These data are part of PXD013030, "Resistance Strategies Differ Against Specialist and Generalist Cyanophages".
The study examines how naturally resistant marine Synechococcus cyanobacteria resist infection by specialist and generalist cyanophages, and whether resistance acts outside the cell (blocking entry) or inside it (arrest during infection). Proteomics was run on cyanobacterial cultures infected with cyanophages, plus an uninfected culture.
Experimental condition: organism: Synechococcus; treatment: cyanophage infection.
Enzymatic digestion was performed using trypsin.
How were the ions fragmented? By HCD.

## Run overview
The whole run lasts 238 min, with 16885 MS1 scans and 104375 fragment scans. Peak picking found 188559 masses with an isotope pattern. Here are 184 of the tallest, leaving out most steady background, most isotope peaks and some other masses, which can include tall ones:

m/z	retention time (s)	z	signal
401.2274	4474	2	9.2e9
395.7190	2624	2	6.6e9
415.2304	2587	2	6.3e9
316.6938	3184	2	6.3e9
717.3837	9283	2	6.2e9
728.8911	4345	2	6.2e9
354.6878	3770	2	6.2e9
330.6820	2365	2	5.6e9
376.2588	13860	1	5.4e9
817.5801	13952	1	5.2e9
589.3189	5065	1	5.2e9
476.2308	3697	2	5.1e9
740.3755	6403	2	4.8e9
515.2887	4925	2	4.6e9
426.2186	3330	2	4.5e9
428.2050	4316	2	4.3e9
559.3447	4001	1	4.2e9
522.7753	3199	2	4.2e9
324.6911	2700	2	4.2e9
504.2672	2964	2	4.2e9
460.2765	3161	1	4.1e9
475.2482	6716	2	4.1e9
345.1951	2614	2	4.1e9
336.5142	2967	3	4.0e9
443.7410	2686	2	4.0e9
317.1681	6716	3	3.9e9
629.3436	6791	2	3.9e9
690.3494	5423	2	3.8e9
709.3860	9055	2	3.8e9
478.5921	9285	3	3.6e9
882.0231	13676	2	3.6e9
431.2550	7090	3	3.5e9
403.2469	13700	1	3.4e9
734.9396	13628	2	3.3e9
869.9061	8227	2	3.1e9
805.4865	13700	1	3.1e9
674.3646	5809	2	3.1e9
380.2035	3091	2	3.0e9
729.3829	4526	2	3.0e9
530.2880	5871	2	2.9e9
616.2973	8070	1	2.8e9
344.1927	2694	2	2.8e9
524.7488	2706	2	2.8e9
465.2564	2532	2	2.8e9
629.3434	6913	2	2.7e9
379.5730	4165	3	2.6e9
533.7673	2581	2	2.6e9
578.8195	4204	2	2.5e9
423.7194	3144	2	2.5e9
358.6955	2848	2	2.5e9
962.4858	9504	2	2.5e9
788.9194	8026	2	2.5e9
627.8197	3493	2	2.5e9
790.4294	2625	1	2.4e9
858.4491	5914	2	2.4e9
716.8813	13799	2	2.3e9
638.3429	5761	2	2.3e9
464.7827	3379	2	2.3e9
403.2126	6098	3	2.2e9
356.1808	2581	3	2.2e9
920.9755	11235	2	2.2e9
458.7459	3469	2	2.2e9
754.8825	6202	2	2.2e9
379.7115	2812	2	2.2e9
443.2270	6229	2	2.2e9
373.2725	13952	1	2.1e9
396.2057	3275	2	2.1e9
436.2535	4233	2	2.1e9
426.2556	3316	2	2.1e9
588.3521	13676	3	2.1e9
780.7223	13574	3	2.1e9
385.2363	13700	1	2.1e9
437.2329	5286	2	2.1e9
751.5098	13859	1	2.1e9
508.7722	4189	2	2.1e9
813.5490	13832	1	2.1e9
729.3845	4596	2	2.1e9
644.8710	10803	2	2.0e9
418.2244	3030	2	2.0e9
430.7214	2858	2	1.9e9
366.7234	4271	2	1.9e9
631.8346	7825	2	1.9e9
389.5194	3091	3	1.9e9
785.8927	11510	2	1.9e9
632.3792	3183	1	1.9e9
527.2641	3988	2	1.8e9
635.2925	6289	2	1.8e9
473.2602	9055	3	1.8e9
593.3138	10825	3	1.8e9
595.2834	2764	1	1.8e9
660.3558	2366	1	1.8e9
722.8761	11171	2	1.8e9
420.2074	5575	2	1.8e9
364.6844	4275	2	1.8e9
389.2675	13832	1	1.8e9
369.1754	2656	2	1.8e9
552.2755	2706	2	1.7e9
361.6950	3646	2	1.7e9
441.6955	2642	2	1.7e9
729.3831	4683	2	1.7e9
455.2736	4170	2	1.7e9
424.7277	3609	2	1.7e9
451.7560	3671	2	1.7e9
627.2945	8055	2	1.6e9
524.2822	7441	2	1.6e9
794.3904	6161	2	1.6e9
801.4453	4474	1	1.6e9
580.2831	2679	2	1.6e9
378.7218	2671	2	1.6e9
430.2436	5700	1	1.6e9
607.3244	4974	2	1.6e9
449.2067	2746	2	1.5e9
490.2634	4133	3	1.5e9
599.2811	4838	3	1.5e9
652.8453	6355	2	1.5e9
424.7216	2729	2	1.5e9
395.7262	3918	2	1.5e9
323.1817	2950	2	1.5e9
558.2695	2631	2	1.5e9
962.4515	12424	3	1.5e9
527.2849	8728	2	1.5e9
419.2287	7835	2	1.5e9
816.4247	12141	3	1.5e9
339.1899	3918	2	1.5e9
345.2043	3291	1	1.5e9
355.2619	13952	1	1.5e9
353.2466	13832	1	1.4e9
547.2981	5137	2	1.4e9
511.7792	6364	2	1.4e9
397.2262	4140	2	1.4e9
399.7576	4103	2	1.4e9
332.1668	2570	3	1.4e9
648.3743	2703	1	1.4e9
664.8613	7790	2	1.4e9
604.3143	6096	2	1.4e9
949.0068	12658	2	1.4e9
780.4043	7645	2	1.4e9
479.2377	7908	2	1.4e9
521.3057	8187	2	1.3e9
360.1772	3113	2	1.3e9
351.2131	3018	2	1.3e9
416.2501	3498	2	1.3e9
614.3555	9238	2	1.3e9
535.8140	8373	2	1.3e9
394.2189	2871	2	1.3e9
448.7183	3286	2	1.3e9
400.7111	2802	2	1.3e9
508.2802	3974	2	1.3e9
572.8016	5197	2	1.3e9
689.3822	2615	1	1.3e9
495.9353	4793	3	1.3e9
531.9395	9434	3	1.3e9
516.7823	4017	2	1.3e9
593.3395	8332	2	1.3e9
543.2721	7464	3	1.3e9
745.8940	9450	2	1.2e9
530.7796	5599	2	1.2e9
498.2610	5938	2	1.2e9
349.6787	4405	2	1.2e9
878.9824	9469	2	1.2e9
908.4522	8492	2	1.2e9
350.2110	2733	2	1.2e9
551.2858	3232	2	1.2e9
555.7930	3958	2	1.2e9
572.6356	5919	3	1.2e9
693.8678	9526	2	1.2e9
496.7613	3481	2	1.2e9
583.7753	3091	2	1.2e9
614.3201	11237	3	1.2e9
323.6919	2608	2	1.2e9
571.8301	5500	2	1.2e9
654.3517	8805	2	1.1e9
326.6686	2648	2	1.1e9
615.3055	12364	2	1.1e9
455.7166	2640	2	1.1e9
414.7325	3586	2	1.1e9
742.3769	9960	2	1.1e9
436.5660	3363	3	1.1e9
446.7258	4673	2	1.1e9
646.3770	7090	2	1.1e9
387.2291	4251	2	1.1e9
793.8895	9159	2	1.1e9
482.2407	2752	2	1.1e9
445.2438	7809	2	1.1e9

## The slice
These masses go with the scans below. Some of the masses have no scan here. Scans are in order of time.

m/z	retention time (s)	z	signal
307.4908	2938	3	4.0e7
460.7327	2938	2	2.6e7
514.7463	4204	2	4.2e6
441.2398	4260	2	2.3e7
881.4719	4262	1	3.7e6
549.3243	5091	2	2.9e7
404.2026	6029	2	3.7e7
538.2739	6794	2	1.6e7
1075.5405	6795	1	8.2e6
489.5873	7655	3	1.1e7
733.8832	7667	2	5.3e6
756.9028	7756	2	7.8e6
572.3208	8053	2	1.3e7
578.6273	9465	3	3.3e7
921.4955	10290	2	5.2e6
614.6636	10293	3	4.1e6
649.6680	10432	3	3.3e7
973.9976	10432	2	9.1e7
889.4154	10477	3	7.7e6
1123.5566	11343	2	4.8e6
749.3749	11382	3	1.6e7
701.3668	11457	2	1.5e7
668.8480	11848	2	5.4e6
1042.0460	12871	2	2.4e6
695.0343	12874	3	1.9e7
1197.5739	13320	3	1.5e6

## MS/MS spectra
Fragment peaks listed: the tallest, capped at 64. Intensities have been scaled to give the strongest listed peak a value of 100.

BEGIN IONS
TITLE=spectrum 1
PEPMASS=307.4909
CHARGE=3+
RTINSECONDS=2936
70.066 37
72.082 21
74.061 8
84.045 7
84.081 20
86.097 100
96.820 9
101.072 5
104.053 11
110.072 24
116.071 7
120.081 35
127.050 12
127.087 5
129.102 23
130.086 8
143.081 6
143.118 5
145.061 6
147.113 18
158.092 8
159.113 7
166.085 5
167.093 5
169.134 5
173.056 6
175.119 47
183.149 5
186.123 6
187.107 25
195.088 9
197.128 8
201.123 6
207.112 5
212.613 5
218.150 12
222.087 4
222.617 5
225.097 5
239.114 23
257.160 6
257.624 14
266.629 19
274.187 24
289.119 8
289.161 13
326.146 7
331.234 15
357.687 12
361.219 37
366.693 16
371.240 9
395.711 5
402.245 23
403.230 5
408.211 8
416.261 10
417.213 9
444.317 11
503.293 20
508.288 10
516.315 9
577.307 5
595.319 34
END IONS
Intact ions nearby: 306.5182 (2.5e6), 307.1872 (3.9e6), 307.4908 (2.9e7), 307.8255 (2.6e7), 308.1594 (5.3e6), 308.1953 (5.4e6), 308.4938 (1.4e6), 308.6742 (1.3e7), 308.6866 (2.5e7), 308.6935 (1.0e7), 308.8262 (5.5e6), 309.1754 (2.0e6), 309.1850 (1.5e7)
Explained peaks: 175.119 y1 +R, 274.187 y2 +V, 361.219 y3 +S, 508.288 y4 +F, 595.319 y5 +S, 366.693 y6 2+ +H, 417.213 y7 2+ +T, 326.146 b3 +STH, 158.092 y1-NH3, 257.160 y2-NH3, 577.307 y5-H2O, 289.161 y5-H2O 2+, 357.687 y6-H2O 2+, 408.211 y7-H2O 2+, 72.082 V immonium, 74.061 T immonium, 110.072 H immonium, 120.081 F immonium
Candidates, best first:
1. STHSFSVR (0.99)

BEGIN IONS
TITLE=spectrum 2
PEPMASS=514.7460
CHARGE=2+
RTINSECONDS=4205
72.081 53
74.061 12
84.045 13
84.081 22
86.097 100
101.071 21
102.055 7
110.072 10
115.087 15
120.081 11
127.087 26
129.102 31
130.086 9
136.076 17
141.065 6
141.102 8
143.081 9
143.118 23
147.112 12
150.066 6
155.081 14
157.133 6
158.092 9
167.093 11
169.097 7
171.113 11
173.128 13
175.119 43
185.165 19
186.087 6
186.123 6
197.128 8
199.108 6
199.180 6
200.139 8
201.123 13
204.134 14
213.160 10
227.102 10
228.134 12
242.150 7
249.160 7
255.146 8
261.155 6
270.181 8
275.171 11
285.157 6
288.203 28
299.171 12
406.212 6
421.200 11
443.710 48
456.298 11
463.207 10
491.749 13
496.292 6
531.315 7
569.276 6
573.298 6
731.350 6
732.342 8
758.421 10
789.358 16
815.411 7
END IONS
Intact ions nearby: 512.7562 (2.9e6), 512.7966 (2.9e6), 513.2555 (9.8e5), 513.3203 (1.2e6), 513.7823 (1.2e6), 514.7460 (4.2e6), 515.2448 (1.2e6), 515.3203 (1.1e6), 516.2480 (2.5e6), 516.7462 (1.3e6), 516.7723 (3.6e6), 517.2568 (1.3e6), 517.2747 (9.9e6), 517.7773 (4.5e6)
Explained peaks: 147.112 y1 +K, 406.212 y3 +M(cam)A, 569.276 y4 +Y, 732.342 y5 +Y, 789.358 y6 +G, 443.710 y7 2+ +P, 143.081 b2 +AA, 129.102 y1-H2O, 130.086 y1-NH3, 200.139 y2-H2O, 201.123 y2-NH3, 115.087 a2, 84.081 K-NH3 immonium, 136.076 Y immonium
Candidates, best first:
1. AAPGYYM(cam)AK (0.70)

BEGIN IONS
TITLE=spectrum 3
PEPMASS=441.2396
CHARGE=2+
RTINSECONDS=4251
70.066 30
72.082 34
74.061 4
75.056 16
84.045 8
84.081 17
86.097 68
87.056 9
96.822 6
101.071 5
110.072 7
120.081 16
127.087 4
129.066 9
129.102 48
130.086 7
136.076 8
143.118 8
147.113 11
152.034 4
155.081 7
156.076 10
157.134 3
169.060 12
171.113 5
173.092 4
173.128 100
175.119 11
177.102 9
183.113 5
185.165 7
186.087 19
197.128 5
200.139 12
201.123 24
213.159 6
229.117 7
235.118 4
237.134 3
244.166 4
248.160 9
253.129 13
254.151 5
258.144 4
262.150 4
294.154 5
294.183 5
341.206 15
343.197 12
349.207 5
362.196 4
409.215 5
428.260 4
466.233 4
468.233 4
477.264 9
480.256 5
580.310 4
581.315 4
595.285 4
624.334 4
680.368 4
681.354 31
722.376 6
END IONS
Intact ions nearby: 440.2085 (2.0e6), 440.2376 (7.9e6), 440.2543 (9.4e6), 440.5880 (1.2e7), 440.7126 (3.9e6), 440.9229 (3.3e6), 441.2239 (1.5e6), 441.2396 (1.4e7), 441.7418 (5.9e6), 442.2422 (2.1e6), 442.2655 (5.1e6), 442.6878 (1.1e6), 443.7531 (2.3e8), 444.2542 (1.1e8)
Explained peaks: 147.113 y1 +K, 248.160 y2 +T, 349.207 y3 +T, 477.264 y5 +GA, 624.334 y6 +F, 681.354 y7 +G, 201.123 b2 +SL, 258.144 b3 +G, 129.102 y1-H2O, 130.086 y1-NH3, 183.113 b2-H2O, 173.128 a2, 74.061 T immonium, 84.081 K-NH3 immonium, 86.097 L/I immonium, 120.081 F immonium
Candidates, best first:
1. SLGFGATTK (0.99)

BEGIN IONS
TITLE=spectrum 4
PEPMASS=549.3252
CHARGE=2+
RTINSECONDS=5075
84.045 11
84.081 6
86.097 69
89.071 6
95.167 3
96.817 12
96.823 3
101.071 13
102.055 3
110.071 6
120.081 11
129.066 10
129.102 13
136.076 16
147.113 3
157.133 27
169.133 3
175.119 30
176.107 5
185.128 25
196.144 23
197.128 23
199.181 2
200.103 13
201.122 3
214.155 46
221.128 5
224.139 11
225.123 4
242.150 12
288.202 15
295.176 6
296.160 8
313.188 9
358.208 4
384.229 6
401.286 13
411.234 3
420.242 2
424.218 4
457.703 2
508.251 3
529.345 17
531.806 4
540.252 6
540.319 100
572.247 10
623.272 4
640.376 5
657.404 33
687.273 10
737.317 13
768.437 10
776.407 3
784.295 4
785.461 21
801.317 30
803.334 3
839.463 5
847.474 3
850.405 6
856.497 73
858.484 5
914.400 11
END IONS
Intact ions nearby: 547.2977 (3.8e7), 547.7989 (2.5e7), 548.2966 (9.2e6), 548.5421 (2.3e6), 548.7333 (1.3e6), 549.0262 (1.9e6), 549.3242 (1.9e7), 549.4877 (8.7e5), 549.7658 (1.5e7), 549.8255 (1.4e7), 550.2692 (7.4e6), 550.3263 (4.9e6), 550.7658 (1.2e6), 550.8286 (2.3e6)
Explained peaks: 175.119 y1 +R, 288.202 y2 +L, 401.286 y3 +L, 529.345 y4 +Q, 657.404 y5 +Q, 785.461 y6 +Q, 856.497 y7 +A, 242.150 b2 +QI, 313.188 b3 +A, 640.376 y5-NH3, 768.437 y6-NH3, 420.242 y7-NH3 2+, 224.139 b2-H2O, 225.123 b2-NH3, 295.176 b3-H2O, 296.160 b3-NH3, 424.218 b4-NH3, 101.071 a1, 214.155 a2, 540.319 prec-H2O 2+, 200.103 int AQ, 84.045 Q-NH3 immonium, 86.097 L/I immonium
Candidates, best first:
1. QIAQQQLLR (0.99)
Probable second peptide in the scan: ALINDYM(ox)SR (2+), giving 185.128 b2, 572.247 y4, 687.273 y5, 801.317 y6, 914.400 y7

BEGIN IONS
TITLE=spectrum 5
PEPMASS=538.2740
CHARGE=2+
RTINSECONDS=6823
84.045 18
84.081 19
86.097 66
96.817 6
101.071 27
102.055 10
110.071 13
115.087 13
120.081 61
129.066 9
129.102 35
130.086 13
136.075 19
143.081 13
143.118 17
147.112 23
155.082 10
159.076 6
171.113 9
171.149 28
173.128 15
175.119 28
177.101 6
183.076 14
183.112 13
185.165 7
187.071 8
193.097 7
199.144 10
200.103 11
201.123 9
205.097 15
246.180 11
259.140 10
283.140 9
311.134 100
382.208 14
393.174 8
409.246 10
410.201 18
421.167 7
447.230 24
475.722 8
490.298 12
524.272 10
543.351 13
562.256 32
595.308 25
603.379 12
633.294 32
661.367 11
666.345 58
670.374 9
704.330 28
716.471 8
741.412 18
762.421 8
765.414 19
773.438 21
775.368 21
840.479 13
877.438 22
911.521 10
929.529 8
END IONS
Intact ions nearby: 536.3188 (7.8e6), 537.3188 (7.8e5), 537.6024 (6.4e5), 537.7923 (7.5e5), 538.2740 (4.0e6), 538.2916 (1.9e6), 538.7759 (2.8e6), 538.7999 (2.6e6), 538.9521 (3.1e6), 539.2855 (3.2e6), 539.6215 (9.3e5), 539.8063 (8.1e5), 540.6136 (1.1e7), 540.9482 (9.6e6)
Explained peaks: 147.112 y1 +K, 246.180 y2 +V, 409.246 y3 +Y, 524.272 y4 +D, 595.308 y5 +A, 666.345 y6 +A, 765.414 y7 +V, 183.076 b2 +(pyro)-QA, 311.134 b3 +Q, 410.201 b4 +V, 129.102 y1-H2O, 130.086 y1-NH3, 393.174 b4-NH3, 84.045 a1, 155.082 a2, 283.140 a3, 382.208 a4, 84.081 K-NH3 immonium, 101.071 Q immonium, 136.075 Y immonium
Candidates, best first:
1. (pyro)-QAQVAADYVK (0.99)
Probable second peptide in the scan: KTPLTEAVAAADSQGR (3+), giving 175.119 y1, 447.230 y4, 562.256 y5, 633.294 y6, 670.374 b6, 704.330 y7, 741.412 b7, 775.368 y8, 840.479 b8, 911.521 b9

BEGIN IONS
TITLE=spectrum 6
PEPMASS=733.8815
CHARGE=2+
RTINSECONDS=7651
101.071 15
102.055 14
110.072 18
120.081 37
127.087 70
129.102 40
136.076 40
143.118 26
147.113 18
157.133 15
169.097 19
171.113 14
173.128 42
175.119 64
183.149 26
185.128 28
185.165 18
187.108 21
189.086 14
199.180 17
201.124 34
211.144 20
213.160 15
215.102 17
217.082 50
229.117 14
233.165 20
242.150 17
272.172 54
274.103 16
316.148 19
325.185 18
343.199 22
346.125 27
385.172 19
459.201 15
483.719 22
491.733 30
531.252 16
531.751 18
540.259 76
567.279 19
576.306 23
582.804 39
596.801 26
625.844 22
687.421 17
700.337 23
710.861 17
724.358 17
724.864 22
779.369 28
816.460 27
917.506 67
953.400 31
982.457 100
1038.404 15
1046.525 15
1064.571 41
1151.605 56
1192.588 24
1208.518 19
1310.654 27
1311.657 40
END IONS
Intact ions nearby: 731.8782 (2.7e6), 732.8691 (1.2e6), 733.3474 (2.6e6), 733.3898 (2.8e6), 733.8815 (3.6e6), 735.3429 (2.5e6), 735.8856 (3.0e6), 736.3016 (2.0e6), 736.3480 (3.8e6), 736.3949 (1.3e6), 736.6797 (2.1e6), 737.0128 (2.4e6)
Explained peaks: 175.119 y1 +R, 687.421 y5, 816.460 y6 +E, 917.506 y7 +T, 1064.571 y8 +F, 1151.605 y9 +S, 576.306 y9 2+, 625.844 y10 2+ +V, 217.082 b2 +TD, 316.148 b3 +V, 385.172 b4-H2O, 189.086 a2, 724.864 prec-H2O 2+, 346.125 int TED, 102.055 E immonium, 120.081 F immonium
Candidates, best first:
1. TDVSFTEDVLK(cam)R (0.50)
2. TDVSFTED(cam)VLKR (0.20)

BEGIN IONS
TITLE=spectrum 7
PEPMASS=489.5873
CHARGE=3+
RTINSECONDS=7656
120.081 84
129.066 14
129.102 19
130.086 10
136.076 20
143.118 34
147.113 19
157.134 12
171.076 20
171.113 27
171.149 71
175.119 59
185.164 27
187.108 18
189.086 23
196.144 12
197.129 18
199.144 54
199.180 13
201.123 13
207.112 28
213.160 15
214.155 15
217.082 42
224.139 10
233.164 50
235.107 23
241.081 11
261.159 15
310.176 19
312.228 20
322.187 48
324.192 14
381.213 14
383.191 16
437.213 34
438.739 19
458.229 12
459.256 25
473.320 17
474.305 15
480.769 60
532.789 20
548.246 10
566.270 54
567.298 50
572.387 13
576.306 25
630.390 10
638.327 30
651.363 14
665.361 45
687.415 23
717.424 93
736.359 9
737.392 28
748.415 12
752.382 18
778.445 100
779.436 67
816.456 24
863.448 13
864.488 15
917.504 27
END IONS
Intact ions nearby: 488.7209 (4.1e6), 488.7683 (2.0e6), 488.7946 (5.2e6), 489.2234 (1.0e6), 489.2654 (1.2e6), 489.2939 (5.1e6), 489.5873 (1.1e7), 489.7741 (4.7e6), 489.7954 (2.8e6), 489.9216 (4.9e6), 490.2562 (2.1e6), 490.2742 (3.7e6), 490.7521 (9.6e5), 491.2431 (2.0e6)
Explained peaks: 175.119 y1 +R, 473.320 y3 +LK(cam), 572.387 y4 +V, 687.415 y5 +D, 816.456 y6 +E, 917.504 y7 +T, 459.256 y7 2+, 532.789 y8 2+ +F, 576.306 y9 2+ +S, 217.082 b2 +TD, 567.298 y9-H2O 2+, 189.086 a2, 120.081 F immonium
Candidates, best first:
1. TDVSFTEDVLK(cam)R (0.75)

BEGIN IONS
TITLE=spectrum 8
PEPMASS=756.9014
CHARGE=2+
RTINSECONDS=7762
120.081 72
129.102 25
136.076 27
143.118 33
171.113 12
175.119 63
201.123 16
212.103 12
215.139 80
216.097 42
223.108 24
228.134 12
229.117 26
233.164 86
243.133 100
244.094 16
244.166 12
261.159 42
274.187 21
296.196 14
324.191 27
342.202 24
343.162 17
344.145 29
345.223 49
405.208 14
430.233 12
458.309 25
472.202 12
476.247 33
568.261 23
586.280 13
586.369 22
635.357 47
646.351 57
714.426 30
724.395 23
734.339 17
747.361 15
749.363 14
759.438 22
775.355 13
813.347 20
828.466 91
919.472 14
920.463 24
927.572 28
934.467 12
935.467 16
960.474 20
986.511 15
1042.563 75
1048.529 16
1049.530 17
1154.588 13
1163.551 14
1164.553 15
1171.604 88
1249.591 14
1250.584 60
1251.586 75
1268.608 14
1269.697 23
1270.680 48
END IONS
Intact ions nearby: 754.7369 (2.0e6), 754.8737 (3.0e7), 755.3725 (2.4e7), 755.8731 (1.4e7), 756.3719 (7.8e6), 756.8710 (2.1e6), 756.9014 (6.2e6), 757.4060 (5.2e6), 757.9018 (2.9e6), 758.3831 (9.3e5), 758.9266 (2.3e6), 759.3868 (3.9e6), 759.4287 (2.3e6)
Explained peaks: 175.119 y1 +R, 274.187 y2 +V, 345.223 y3 +A, 458.309 y4 +L, 586.369 y5 +Q, 714.426 y6 +Q, 828.466 y7 +N, 1042.563 y9 +DV, 1171.604 y10 +E, 1270.680 y11 +V, 243.133 b2 +EL, 342.202 b3 +V, 1154.588 y10-NH3, 324.191 b3-H2O, 568.261 b5-H2O, 215.139 a2, 344.145 int VED
Candidates, best first:
1. ELVEDVNQQLAVR (0.99)

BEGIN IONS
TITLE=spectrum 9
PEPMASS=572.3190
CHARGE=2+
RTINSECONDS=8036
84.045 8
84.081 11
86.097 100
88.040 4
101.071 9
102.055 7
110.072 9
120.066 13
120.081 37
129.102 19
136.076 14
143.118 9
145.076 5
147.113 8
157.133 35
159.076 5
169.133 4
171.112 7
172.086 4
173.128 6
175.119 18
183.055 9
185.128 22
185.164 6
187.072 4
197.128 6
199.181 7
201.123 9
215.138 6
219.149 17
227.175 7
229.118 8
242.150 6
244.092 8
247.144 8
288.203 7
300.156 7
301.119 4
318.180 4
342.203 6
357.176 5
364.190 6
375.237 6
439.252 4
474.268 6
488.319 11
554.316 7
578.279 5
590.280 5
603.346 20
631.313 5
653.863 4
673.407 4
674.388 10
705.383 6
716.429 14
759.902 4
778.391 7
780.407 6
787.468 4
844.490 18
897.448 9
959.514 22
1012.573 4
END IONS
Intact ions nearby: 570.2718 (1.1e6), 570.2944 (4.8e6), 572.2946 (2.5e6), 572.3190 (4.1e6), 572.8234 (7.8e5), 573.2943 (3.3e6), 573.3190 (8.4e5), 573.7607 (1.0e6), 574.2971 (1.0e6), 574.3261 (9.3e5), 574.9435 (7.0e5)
Explained peaks: 175.119 y1 +R, 375.237 y3 +TV, 488.319 y4 +L, 603.346 y5 +D, 716.429 y6 +L, 844.490 y7 +Q, 959.514 y8 +D, 185.128 b2 +AL, 300.156 b3 +D, 157.133 a2, 173.128 int TV-CO, 197.128 int LT-H2O, 201.123 int TV, 215.138 int LT, 229.118 int LD, 242.150 int QL, 244.092 int DQ, 342.203 int LDL, 357.176 int LDQ, 84.045 Q-NH3 immonium, 86.097 L/I immonium, 88.040 D immonium, 101.071 Q immonium
Candidates, best first:
1. ALDQLDLTVR (0.90)

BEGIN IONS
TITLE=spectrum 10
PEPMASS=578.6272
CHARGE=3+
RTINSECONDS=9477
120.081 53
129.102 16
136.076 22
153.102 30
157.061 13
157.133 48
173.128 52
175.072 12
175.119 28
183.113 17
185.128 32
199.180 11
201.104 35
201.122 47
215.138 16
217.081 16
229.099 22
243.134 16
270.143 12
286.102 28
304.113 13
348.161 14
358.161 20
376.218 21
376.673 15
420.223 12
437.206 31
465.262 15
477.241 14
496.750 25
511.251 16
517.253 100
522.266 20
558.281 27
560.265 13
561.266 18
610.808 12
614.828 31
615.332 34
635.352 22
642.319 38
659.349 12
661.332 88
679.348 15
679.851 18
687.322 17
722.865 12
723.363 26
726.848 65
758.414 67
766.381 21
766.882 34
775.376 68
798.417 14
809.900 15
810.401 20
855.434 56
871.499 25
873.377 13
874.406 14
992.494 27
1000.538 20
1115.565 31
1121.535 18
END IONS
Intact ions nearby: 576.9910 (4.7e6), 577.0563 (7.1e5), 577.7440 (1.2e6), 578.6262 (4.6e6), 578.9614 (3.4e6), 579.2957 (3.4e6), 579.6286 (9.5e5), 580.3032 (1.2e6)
Explained peaks: 175.119 y1 +R, 522.266 y4 +EFA, 635.352 y5 +L, 798.417 y6 +Y, 855.434 y7 +G, 992.494 y8 +H, 496.750 y8 2+, 1121.535 y9 +E, 561.266 y9 2+, 610.808 y10 2+ +V, 661.332 y11 2+ +T, 726.848 y12 2+ +M, 775.376 y13 2+ +P, 517.253 y13 3+, 185.128 b2 +LA, 157.133 a2, 120.081 F immonium, 136.076 Y immonium
Candidates, best first:
1. LAPMTVEHGYLEFAR (0.99)

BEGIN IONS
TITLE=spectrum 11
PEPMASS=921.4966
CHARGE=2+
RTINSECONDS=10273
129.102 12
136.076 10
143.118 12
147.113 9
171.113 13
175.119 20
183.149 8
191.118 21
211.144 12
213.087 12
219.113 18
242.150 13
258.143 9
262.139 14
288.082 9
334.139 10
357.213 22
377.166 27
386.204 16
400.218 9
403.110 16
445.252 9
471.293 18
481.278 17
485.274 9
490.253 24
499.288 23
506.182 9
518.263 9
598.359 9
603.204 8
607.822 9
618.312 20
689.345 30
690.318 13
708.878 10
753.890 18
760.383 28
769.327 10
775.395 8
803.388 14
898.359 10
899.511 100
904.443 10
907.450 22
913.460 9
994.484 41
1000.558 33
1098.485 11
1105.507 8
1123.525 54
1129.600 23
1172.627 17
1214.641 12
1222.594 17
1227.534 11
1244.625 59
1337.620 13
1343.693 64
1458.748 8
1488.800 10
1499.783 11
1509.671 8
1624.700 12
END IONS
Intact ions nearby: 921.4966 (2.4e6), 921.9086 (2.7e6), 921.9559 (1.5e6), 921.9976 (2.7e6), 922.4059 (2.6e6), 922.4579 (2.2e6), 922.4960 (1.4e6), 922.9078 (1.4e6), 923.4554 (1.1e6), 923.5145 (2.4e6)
Explained peaks: 175.119 y1 +R, 445.252 y5, 899.511 y9, 1000.558 y10 +T, 1129.600 y11 +E, 1244.625 y12 +D, 1343.693 y13 +V, 1499.783 y15 +GV, 171.113 b2 +LG, 242.150 b3 +A, 400.218 b5 +TG, 499.288 b6 +V, 598.359 b7 +V, 481.278 b6-H2O, 143.118 a2, 471.293 a6, 258.143 int TGV, 357.213 int TGVV
Candidates, best first:
1. LGATGVVDETPPLFAAAGR (0.90)
Probable second peptide in the scan: FADGDDVESFAAQIDDK (2+), giving 147.113 y1, 219.113 b2, 262.139 y2, 334.139 b3, 377.166 y3, 490.253 y4, 618.312 y5, 689.345 y6, 760.383 y7, 907.450 y8, 994.484 y9, 1123.525 y10, 1222.594 y11, 1337.620 y12, 1509.671 y14, 1624.700 y15

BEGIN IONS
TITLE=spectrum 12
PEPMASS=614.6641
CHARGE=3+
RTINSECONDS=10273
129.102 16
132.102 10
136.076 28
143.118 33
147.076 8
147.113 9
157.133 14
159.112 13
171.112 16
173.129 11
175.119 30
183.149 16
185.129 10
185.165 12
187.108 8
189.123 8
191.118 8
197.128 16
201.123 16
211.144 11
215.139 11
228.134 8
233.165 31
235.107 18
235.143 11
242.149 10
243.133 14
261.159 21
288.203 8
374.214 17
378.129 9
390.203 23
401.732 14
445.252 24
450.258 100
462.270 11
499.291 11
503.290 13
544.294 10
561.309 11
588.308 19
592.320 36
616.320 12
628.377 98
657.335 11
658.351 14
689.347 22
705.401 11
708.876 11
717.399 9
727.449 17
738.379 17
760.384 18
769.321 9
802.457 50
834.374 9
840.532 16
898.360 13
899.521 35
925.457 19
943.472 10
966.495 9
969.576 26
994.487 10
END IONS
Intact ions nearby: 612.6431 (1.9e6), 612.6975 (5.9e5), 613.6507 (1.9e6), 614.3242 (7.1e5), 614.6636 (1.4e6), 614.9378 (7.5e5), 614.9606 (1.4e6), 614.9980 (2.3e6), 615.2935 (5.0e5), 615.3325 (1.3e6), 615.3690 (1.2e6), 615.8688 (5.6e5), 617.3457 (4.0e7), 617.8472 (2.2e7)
The same neutral mass as scan 11, in a different charge state and at about the same time. Shared peaks include that scan's b2, b3, b6, y1 and y5.
Explained peaks: 175.119 y1 +R, 374.214 y4 +AAG, 445.252 y5 +A, 592.320 y6 +F, 705.401 y7 +L, 802.457 y8 +P, 401.732 y8 2+, 450.258 y9 2+ +P, 171.112 b2 +LG, 242.149 b3 +A, 499.291 b6 +TGV, 943.472 b10, 925.457 b10-H2O, 143.118 a2
Candidates, best first:
1. LGATGVVDETPPLFAAAGR (0.99)

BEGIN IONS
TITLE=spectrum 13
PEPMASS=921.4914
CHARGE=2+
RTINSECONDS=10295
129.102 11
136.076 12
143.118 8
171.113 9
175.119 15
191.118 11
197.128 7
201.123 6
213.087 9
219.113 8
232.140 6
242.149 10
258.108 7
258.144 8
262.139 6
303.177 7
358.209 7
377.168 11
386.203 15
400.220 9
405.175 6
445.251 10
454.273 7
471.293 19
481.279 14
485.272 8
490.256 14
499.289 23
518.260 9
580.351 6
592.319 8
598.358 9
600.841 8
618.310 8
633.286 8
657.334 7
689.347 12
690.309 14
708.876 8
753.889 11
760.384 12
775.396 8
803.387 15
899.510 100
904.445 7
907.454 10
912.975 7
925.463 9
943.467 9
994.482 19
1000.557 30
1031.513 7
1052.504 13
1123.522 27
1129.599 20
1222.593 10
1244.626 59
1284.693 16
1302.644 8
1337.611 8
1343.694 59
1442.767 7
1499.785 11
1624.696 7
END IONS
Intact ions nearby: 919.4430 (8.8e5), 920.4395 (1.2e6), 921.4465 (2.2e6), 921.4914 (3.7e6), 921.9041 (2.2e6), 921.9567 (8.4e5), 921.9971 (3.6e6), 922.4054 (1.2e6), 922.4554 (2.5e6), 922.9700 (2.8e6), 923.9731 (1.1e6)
The same neutral mass as scan 12, in a different charge state and at about the same time. Recurring here: scan 12's b2, b3, b6, b10, y1, y5 and y6.
Explained peaks: 175.119 y1 +R, 232.140 y2 +G, 303.177 y3 +A, 445.251 y5 +AA, 592.319 y6 +F, 899.510 y9 +PPL, 1000.557 y10 +T, 1129.599 y11 +E, 1244.626 y12 +D, 1343.694 y13 +V, 1442.767 y14 +V, 1499.785 y15 +G, 171.113 b2 +LG, 242.149 b3 +A, 400.220 b5 +TG, 499.289 b6 +V, 598.358 b7 +V, 943.467 b10 +DET, 481.279 b6-H2O, 580.351 b7-H2O, 925.463 b10-H2O, 143.118 a2, 471.293 a6, 912.975 prec-NH3 2+, 258.144 int TGV, 358.209 int PLF
Candidates, best first:
1. LGATGVVDETPPLFAAAGR (0.99)
Probable second peptide in the scan: FADGDDVESFAAQIDDK (2+), giving 219.113 b2, 262.139 y2, 377.168 y3, 618.310 y5, 689.347 y6, 760.384 y7, 907.454 y8, 994.482 y9, 1123.522 y10, 1222.593 y11, 1624.696 y15

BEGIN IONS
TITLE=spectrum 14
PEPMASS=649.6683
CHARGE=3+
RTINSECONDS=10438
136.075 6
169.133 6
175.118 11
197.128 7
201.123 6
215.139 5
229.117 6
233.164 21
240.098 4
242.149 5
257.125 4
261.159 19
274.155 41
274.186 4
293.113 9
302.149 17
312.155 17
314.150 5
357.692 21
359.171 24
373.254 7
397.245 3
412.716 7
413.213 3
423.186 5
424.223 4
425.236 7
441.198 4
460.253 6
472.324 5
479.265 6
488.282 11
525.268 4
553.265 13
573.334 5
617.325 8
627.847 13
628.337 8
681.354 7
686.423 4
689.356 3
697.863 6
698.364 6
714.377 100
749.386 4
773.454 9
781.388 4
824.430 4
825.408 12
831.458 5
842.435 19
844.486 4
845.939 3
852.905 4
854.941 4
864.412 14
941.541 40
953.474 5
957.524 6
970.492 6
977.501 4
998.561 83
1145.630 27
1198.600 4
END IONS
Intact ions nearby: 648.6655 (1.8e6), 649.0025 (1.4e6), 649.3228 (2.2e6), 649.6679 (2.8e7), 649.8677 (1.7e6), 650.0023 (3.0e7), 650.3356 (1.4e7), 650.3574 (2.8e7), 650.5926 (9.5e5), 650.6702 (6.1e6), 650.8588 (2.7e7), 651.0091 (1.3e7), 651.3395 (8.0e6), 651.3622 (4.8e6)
Explained peaks: 175.118 y1 +R, 274.186 y2 +V, 373.254 y3 +V, 488.282 y4 +D, 617.325 y5 +E, 714.377 y6 +P, 357.692 y6 2+, 842.435 y7 +Q, 970.492 y8 +Q, 1198.600 y10 +DL, 697.863 y12 2+ +PV, 261.159 b2 +LF, 424.223 b3 +Y, 553.265 b4 +E, 749.386 b6 +PV, 864.412 b7 +D, 977.501 b8 +L, 824.430 y7-H2O, 825.408 y7-NH3, 412.716 y7-H2O 2+, 413.213 y7-NH3 2+, 953.474 y8-NH3, 689.356 y12-NH3 2+, 233.164 a2, 525.268 a4, 169.133 int PV-CO, 197.128 int PV, 201.123 int DL-CO, 229.117 int DL, 242.149 int LQ, 257.125 int QQ, 293.113 int YE, 312.155 int PVD, 425.236 int PVDL, 441.198 int EPVD, 681.354 int PVDLQQ, 136.075 Y immonium, 698.364 y12 2+ isotope
Candidates, best first:
1. LFYEPVDLQQPEDVVR (0.99)

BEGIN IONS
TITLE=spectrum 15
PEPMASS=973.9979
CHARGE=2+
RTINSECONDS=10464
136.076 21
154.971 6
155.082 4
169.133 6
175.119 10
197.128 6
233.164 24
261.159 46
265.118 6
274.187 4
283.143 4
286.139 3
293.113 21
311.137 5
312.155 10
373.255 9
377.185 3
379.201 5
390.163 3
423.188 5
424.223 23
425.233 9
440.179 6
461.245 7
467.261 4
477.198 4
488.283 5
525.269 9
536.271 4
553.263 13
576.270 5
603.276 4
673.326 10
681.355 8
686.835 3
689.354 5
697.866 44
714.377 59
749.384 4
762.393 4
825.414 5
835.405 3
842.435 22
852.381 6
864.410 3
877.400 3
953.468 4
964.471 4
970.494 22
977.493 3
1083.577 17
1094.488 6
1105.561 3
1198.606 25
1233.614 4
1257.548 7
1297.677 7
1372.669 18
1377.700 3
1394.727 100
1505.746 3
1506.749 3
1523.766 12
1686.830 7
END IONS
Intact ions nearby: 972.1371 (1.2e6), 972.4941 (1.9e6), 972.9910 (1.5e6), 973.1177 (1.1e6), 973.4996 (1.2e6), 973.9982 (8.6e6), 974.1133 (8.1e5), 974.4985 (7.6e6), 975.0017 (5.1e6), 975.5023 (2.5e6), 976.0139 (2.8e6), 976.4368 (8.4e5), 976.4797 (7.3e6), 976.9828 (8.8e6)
The same neutral mass as scan 14, at another charge and at about the same time. Shared peaks include scan 14's y2, y3, y4, y6, y7, y8, y10 and y12 2+.
Explained peaks: 175.119 y1 +R, 274.187 y2 +V, 373.255 y3 +V, 488.283 y4 +D, 714.377 y6 +PE, 842.435 y7 +Q, 970.494 y8 +Q, 1083.577 y9 +L, 1198.606 y10 +D, 1297.677 y11 +V, 1394.727 y12 +P, 697.866 y12 2+, 1523.766 y13 +E, 762.393 y13 2+, 1686.830 y14 +Y, 261.159 b2 +LF, 424.223 b3 +Y, 553.263 b4 +E, 749.384 b6 +PV, 864.410 b7 +D, 977.493 b8 +L, 1105.561 b9 +Q, 1233.614 b10 +Q, 825.414 y7-NH3, 953.468 y8-NH3, 1377.700 y12-NH3, 689.354 y12-NH3 2+, 1505.746 y13-H2O, 1506.749 y13-NH3, 835.405 y14-NH3 2+, 233.164 a2, 525.269 a4, 169.133 int PV-CO, 197.128 int PV, 265.118 int YE-CO, 283.143 int FY-CO, 293.113 int YE, 311.137 int FY, 312.155 int PVD, 390.163 int YEP, 440.179 int FYE, 467.261 int LQQP, 681.355 int PVDLQQ, 136.076 Y immonium
Candidates, best first:
1. LFYEPVDLQQPEDVVR (0.99)

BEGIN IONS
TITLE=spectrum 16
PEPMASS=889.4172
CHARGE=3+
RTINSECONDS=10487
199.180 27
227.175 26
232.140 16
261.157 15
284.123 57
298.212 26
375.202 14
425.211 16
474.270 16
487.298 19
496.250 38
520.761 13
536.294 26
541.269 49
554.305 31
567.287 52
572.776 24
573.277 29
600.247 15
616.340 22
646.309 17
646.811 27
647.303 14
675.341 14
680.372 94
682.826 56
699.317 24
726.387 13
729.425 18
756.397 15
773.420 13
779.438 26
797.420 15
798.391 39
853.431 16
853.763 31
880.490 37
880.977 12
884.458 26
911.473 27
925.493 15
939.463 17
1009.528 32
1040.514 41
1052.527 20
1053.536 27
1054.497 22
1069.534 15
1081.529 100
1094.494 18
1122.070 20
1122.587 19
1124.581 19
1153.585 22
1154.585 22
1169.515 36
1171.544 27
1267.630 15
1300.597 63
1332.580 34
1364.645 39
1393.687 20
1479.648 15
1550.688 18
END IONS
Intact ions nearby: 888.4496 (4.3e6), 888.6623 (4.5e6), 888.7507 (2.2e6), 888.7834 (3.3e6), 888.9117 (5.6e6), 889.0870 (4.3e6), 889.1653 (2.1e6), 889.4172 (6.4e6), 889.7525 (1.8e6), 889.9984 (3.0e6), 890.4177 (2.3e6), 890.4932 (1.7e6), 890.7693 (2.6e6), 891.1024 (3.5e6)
Explained peaks: 487.298 y4, 616.340 y5 +E, 729.425 y6 +L, 375.202 b3 +QVF, 853.431 b8
Candidates, best first:
1. QVFGNAHVM(ox)N(deam)FERC(cam)TELEAQLR (0.35)
2. QVFGN(deam)AHVM(ox)NFERC(cam)TELEAQLR (0.15)
3. QVFGNAHVM(ox)NFERC(cam)TELEAQLR isolated at M+1 (0.05)

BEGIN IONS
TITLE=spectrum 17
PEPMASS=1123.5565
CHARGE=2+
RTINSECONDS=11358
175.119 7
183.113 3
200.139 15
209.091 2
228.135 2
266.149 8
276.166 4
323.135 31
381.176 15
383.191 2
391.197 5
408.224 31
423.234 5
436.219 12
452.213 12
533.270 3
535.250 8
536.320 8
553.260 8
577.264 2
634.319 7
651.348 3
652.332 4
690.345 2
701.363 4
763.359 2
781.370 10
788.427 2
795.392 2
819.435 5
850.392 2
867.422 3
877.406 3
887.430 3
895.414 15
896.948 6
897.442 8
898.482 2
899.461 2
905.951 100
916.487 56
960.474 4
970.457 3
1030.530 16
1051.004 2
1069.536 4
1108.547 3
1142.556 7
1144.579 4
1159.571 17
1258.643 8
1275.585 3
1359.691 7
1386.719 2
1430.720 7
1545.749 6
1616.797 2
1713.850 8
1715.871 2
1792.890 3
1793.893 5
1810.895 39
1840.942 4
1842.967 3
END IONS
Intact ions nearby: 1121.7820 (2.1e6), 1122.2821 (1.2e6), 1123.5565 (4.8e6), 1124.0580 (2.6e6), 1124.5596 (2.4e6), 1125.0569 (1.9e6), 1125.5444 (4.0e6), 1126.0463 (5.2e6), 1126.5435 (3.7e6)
Explained peaks: 175.119 y1 +R, 276.166 y2 +T, 423.234 y3 +F, 536.320 y4 +L, 651.348 y5 +D, 819.435 y7 +PA, 916.487 y8 +P, 1030.530 y9 +N, 1159.571 y10 +E, 1258.643 y11 +V, 1359.691 y12 +T, 1430.720 y13 +A, 1545.749 y14 +D, 1616.797 y15 +A, 1713.850 y16 +P, 1810.895 y17 +P, 905.951 y17 2+, 209.091 b2 +(pyro)-QP, 323.135 b3 +N, 436.219 b4 +I, 533.270 b5 +P, 701.363 b7 +PA, 887.430 b9 +DA, 634.319 y5-NH3, 898.482 y8-H2O, 899.461 y8-NH3, 1142.556 y10-NH3, 1792.890 y17-H2O, 896.948 y17-H2O 2+, 897.442 y17-NH3 2+, 970.457 b10-H2O, 1069.536 b11-H2O, 408.224 a4, 200.139 int NI-CO, 228.135 int NI, 266.149 int PPA, 381.176 int PPAD, 452.213 int PPADA, 553.260 int PPADAT, 1793.893 y17-H2O isotope
Candidates, best first:
1. (pyro)-QPNIPPADATVENPPADLFTR (0.99)

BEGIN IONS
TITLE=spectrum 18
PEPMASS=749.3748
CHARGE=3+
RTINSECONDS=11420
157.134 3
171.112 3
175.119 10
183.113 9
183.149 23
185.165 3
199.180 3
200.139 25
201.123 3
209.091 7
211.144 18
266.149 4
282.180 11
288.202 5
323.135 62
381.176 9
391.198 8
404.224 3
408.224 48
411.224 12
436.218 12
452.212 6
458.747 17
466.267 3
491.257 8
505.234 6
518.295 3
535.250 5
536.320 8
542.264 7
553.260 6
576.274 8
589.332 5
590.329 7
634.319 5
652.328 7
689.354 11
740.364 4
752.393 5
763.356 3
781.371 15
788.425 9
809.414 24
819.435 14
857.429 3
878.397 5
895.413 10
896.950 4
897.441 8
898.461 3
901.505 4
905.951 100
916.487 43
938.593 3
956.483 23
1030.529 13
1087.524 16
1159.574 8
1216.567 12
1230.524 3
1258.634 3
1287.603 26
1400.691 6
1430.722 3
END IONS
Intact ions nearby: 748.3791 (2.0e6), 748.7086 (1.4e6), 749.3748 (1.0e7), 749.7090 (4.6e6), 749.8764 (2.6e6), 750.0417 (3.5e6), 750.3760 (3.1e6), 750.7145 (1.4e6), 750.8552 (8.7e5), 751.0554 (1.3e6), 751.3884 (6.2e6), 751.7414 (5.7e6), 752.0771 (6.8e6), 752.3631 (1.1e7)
Same neutral mass as scan 17, at another charge. Shared peaks include scan 17's y4, y7, y8, y9, y10, y11, y13 and y17 2+.
Explained peaks: 175.119 y1 +R, 536.320 y4 +LFT, 819.435 y7 +PAD, 916.487 y8 +P, 458.747 y8 2+, 1030.529 y9 +N, 1159.574 y10 +E, 1258.634 y11 +V, 1430.722 y13 +AT, 857.429 y16 2+ +PAD, 905.951 y17 2+ +P, 209.091 b2 +(pyro)-QP, 323.135 b3 +N, 436.218 b4 +I, 634.319 y5-NH3, 896.950 y17-H2O 2+, 897.441 y17-NH3 2+, 408.224 a4, 183.113 int TV-H2O, 183.149 int IP-CO, 201.123 int TV, 211.144 int IP, 266.149 int PPA, 381.176 int PPAD, 452.212 int PPADA, 553.260 int PPADAT, 590.329 int PNIPPA
Candidates, best first:
1. (pyro)-QPNIPPADATVENPPADLFTR (0.99)

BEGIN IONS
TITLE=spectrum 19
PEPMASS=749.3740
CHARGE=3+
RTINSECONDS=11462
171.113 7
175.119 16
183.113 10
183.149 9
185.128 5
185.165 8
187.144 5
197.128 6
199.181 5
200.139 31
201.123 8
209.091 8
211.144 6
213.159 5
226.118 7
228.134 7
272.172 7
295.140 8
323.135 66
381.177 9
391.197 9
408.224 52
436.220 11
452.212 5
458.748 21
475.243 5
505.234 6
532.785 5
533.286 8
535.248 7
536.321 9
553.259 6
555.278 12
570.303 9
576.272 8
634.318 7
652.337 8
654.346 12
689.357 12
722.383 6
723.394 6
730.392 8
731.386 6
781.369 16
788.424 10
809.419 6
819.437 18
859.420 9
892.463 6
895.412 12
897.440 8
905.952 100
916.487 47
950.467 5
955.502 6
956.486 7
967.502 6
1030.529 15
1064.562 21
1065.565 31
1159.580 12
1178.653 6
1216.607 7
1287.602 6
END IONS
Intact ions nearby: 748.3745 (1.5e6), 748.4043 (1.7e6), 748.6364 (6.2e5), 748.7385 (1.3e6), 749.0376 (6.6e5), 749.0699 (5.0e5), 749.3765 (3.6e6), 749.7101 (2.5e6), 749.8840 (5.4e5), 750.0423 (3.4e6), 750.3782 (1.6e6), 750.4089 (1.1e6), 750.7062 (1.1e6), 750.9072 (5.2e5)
Same neutral mass as scan 17, in a different charge state, but 2 min later. The peaks in common include that scan's b4, y1, y4, y7, y8, y9, y10 and y17 2+.
Explained peaks: 175.119 y1 +R, 536.321 y4 +LFT, 722.383 y6 +AD, 819.437 y7 +P, 916.487 y8 +P, 458.748 y8 2+, 1030.529 y9 +N, 1159.580 y10 +E, 905.952 y17 2+, 209.091 b2 +(pyro)-QP, 323.135 b3 +N, 436.220 b4 +I, 634.318 y5-NH3, 897.440 y17-NH3 2+, 295.140 a3, 408.224 a4, 183.113 int TV-H2O, 183.149 int IP-CO, 200.139 int NI-CO, 201.123 int TV, 211.144 int IP, 228.134 int NI, 381.177 int PPAD, 452.212 int PPADA, 553.259 int PPADAT, 555.278 int PADATV
Candidates, best first:
1. (pyro)-QPNIPPADATVENPPADLFTR (0.99)

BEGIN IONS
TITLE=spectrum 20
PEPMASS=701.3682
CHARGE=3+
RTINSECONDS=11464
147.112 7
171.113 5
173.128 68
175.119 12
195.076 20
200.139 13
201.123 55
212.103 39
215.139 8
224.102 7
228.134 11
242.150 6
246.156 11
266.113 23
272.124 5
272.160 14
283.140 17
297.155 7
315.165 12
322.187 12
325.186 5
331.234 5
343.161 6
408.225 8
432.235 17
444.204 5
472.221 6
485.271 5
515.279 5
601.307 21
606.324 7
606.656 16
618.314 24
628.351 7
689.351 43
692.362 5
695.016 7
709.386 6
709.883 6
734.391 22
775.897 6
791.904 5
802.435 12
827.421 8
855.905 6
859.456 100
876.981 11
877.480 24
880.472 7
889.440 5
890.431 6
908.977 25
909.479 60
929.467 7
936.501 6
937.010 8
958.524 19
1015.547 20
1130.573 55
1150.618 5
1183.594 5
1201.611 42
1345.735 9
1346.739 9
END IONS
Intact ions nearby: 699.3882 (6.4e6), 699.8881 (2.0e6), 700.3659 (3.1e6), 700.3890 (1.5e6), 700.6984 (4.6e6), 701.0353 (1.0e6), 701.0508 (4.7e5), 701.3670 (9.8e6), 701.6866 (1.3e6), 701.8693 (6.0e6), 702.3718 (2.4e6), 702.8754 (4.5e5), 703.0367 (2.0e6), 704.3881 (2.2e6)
Explained peaks: 147.112 y1 +K, 331.234 y3 +LA, 1345.735 y12, 908.977 y17 2+, 606.324 y17 3+, 212.103 b2 +NP, 283.140 b3 +A, 791.904 b15 2+, 827.421 b16 2+ +A, 200.139 y2-H2O, 201.123 y2-NH3, 876.981 y17-CH4SO 2+, 195.076 b2-NH3, 266.113 b3-NH3, 228.134 int GLG, 325.186 int PGLG, 472.221 int PGLGM(ox), 606.656 y17 3+ isotope, 877.480 y17-CH4SO 2+ isotope, 909.479 y17 2+ isotope, 1346.739 y12 isotope
Candidates, best first:
1. NPAPGLGM(ox)PVFDKLEADLAK isolated at M+3 (0.45)
2. NPAP(ox)GLGMPVFDKLEADLAK isolated at M+3 (0.35)

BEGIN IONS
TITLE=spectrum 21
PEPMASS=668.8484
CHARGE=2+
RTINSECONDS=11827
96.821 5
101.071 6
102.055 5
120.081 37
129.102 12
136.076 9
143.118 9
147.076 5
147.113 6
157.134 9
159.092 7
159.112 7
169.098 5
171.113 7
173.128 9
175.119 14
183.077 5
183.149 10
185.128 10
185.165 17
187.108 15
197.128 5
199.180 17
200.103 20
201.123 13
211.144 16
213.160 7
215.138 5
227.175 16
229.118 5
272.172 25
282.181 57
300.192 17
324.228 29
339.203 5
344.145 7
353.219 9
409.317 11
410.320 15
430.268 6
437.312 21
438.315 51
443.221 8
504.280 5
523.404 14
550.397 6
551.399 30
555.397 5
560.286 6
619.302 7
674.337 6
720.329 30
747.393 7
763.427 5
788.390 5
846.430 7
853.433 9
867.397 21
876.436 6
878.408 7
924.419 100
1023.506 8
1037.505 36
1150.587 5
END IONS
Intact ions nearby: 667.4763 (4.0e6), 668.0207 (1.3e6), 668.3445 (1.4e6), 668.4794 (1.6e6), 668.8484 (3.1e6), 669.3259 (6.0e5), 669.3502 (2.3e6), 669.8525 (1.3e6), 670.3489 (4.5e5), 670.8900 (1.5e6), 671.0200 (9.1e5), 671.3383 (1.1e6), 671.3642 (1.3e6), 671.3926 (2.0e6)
Explained peaks: 175.119 y1 +R, 272.172 y2 +P, 720.329 y6, 867.397 y7 +F, 924.419 y8 +G, 1037.505 y9 +L, 1150.587 y10 +I, 187.108 b2 +VS, 300.192 b3 +I, 169.098 b2-H2O, 282.181 b3-H2O, 159.112 a2, 143.118 int LG-CO, 171.113 int LG, 173.128 int SI-CO, 199.180 int IL-CO, 201.123 int SI, 227.175 int IL, 102.055 E immonium, 120.081 F immonium
Candidates, best first:
1. VSILGFGS(fo)FEPR (0.85)

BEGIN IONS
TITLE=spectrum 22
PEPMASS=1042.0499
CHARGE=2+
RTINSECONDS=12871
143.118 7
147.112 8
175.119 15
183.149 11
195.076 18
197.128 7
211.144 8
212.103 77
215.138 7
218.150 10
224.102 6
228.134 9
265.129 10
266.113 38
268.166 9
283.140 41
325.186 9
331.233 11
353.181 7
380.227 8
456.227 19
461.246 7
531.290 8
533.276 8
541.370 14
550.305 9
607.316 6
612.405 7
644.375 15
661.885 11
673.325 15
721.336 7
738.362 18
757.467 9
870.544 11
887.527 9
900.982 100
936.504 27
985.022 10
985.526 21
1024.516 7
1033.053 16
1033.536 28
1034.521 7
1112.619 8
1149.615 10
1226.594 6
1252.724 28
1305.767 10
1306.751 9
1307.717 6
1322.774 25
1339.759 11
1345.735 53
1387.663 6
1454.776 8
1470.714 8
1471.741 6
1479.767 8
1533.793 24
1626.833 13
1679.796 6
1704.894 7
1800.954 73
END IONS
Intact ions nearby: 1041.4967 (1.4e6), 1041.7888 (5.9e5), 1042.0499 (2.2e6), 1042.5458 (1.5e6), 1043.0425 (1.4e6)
Explained peaks: 147.112 y1 +K, 218.150 y2 +A, 331.233 y3 +L, 887.527 y8, 1149.615 y10 +FD, 1345.735 y12 +PV, 1533.793 y14 +GM, 1800.954 y17 +PGL, 900.982 y17 2+, 936.504 y18 2+ +A, 985.022 y19 2+ +P, 212.103 b2 +NP, 283.140 b3 +A, 550.305 b6 +PGL, 607.316 b7 +G, 738.362 b8 +M, 985.526 y9-NH3, 195.076 b2-NH3, 265.129 b3-H2O, 266.113 b3-NH3, 533.276 b6-NH3, 721.336 b8-NH3, 1033.053 prec-H2O 2+, 1033.536 prec-NH3 2+, 197.128 int PV, 228.134 int GLG, 268.166 int PGL, 325.186 int PGLG, 456.227 int PGLGM
Candidates, best first:
1. NPAPGLGMPVFDKLEADLAK (0.99)

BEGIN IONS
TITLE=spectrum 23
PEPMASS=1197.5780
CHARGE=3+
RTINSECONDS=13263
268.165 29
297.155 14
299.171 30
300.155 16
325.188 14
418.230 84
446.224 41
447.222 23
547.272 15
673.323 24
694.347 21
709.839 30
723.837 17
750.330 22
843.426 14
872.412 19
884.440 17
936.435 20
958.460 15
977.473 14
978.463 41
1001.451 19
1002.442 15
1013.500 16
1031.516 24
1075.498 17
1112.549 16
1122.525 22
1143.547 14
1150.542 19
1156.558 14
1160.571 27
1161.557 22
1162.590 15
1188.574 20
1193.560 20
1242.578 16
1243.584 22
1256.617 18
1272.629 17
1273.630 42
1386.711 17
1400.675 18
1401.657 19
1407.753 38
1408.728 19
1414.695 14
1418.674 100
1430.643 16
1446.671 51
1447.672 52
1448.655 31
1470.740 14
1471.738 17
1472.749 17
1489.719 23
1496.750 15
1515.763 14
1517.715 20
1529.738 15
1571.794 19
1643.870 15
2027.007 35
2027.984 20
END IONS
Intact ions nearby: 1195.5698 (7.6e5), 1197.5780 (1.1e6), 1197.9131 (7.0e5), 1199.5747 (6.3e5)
Explained peaks: no assignments
Candidates, best first: not identified

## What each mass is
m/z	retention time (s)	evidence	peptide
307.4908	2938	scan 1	STHSFSVR
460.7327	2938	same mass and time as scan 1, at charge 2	STHSFSVR
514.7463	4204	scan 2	AAPGYYM(cam)AK (uncertain)
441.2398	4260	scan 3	SLGFGATTK
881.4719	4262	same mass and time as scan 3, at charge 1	SLGFGATTK
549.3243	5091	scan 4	QIAQQQLLR
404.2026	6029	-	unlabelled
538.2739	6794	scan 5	(pyro)-QAQVAADYVK
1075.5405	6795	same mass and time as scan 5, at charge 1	(pyro)-QAQVAADYVK
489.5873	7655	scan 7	TDVSFTEDVLK(cam)R (uncertain)
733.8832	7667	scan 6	TDVSFTEDVLK(cam)R (uncertain)
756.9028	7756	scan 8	ELVEDVNQQLAVR
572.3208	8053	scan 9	ALDQLDLTVR
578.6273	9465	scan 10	LAPMTVEHGYLEFAR
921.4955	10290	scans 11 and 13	LGATGVVDETPPLFAAAGR
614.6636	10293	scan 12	LGATGVVDETPPLFAAAGR
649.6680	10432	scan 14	LFYEPVDLQQPEDVVR
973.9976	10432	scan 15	LFYEPVDLQQPEDVVR
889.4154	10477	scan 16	QVFGNAHVM(ox)N(deam)FERC(cam)TELEAQLR (only a guess)
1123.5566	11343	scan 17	(pyro)-QPNIPPADATVENPPADLFTR
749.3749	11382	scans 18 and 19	(pyro)-QPNIPPADATVENPPADLFTR
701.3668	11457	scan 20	NPAPGLGM(ox)PVFDKLEADLAK isolated at M+3 (only a guess)
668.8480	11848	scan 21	VSILGFGS(fo)FEPR
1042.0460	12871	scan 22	NPAPGLGMPVFDKLEADLAK
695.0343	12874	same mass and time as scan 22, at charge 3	NPAPGLGMPVFDKLEADLAK
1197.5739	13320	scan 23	unlabelled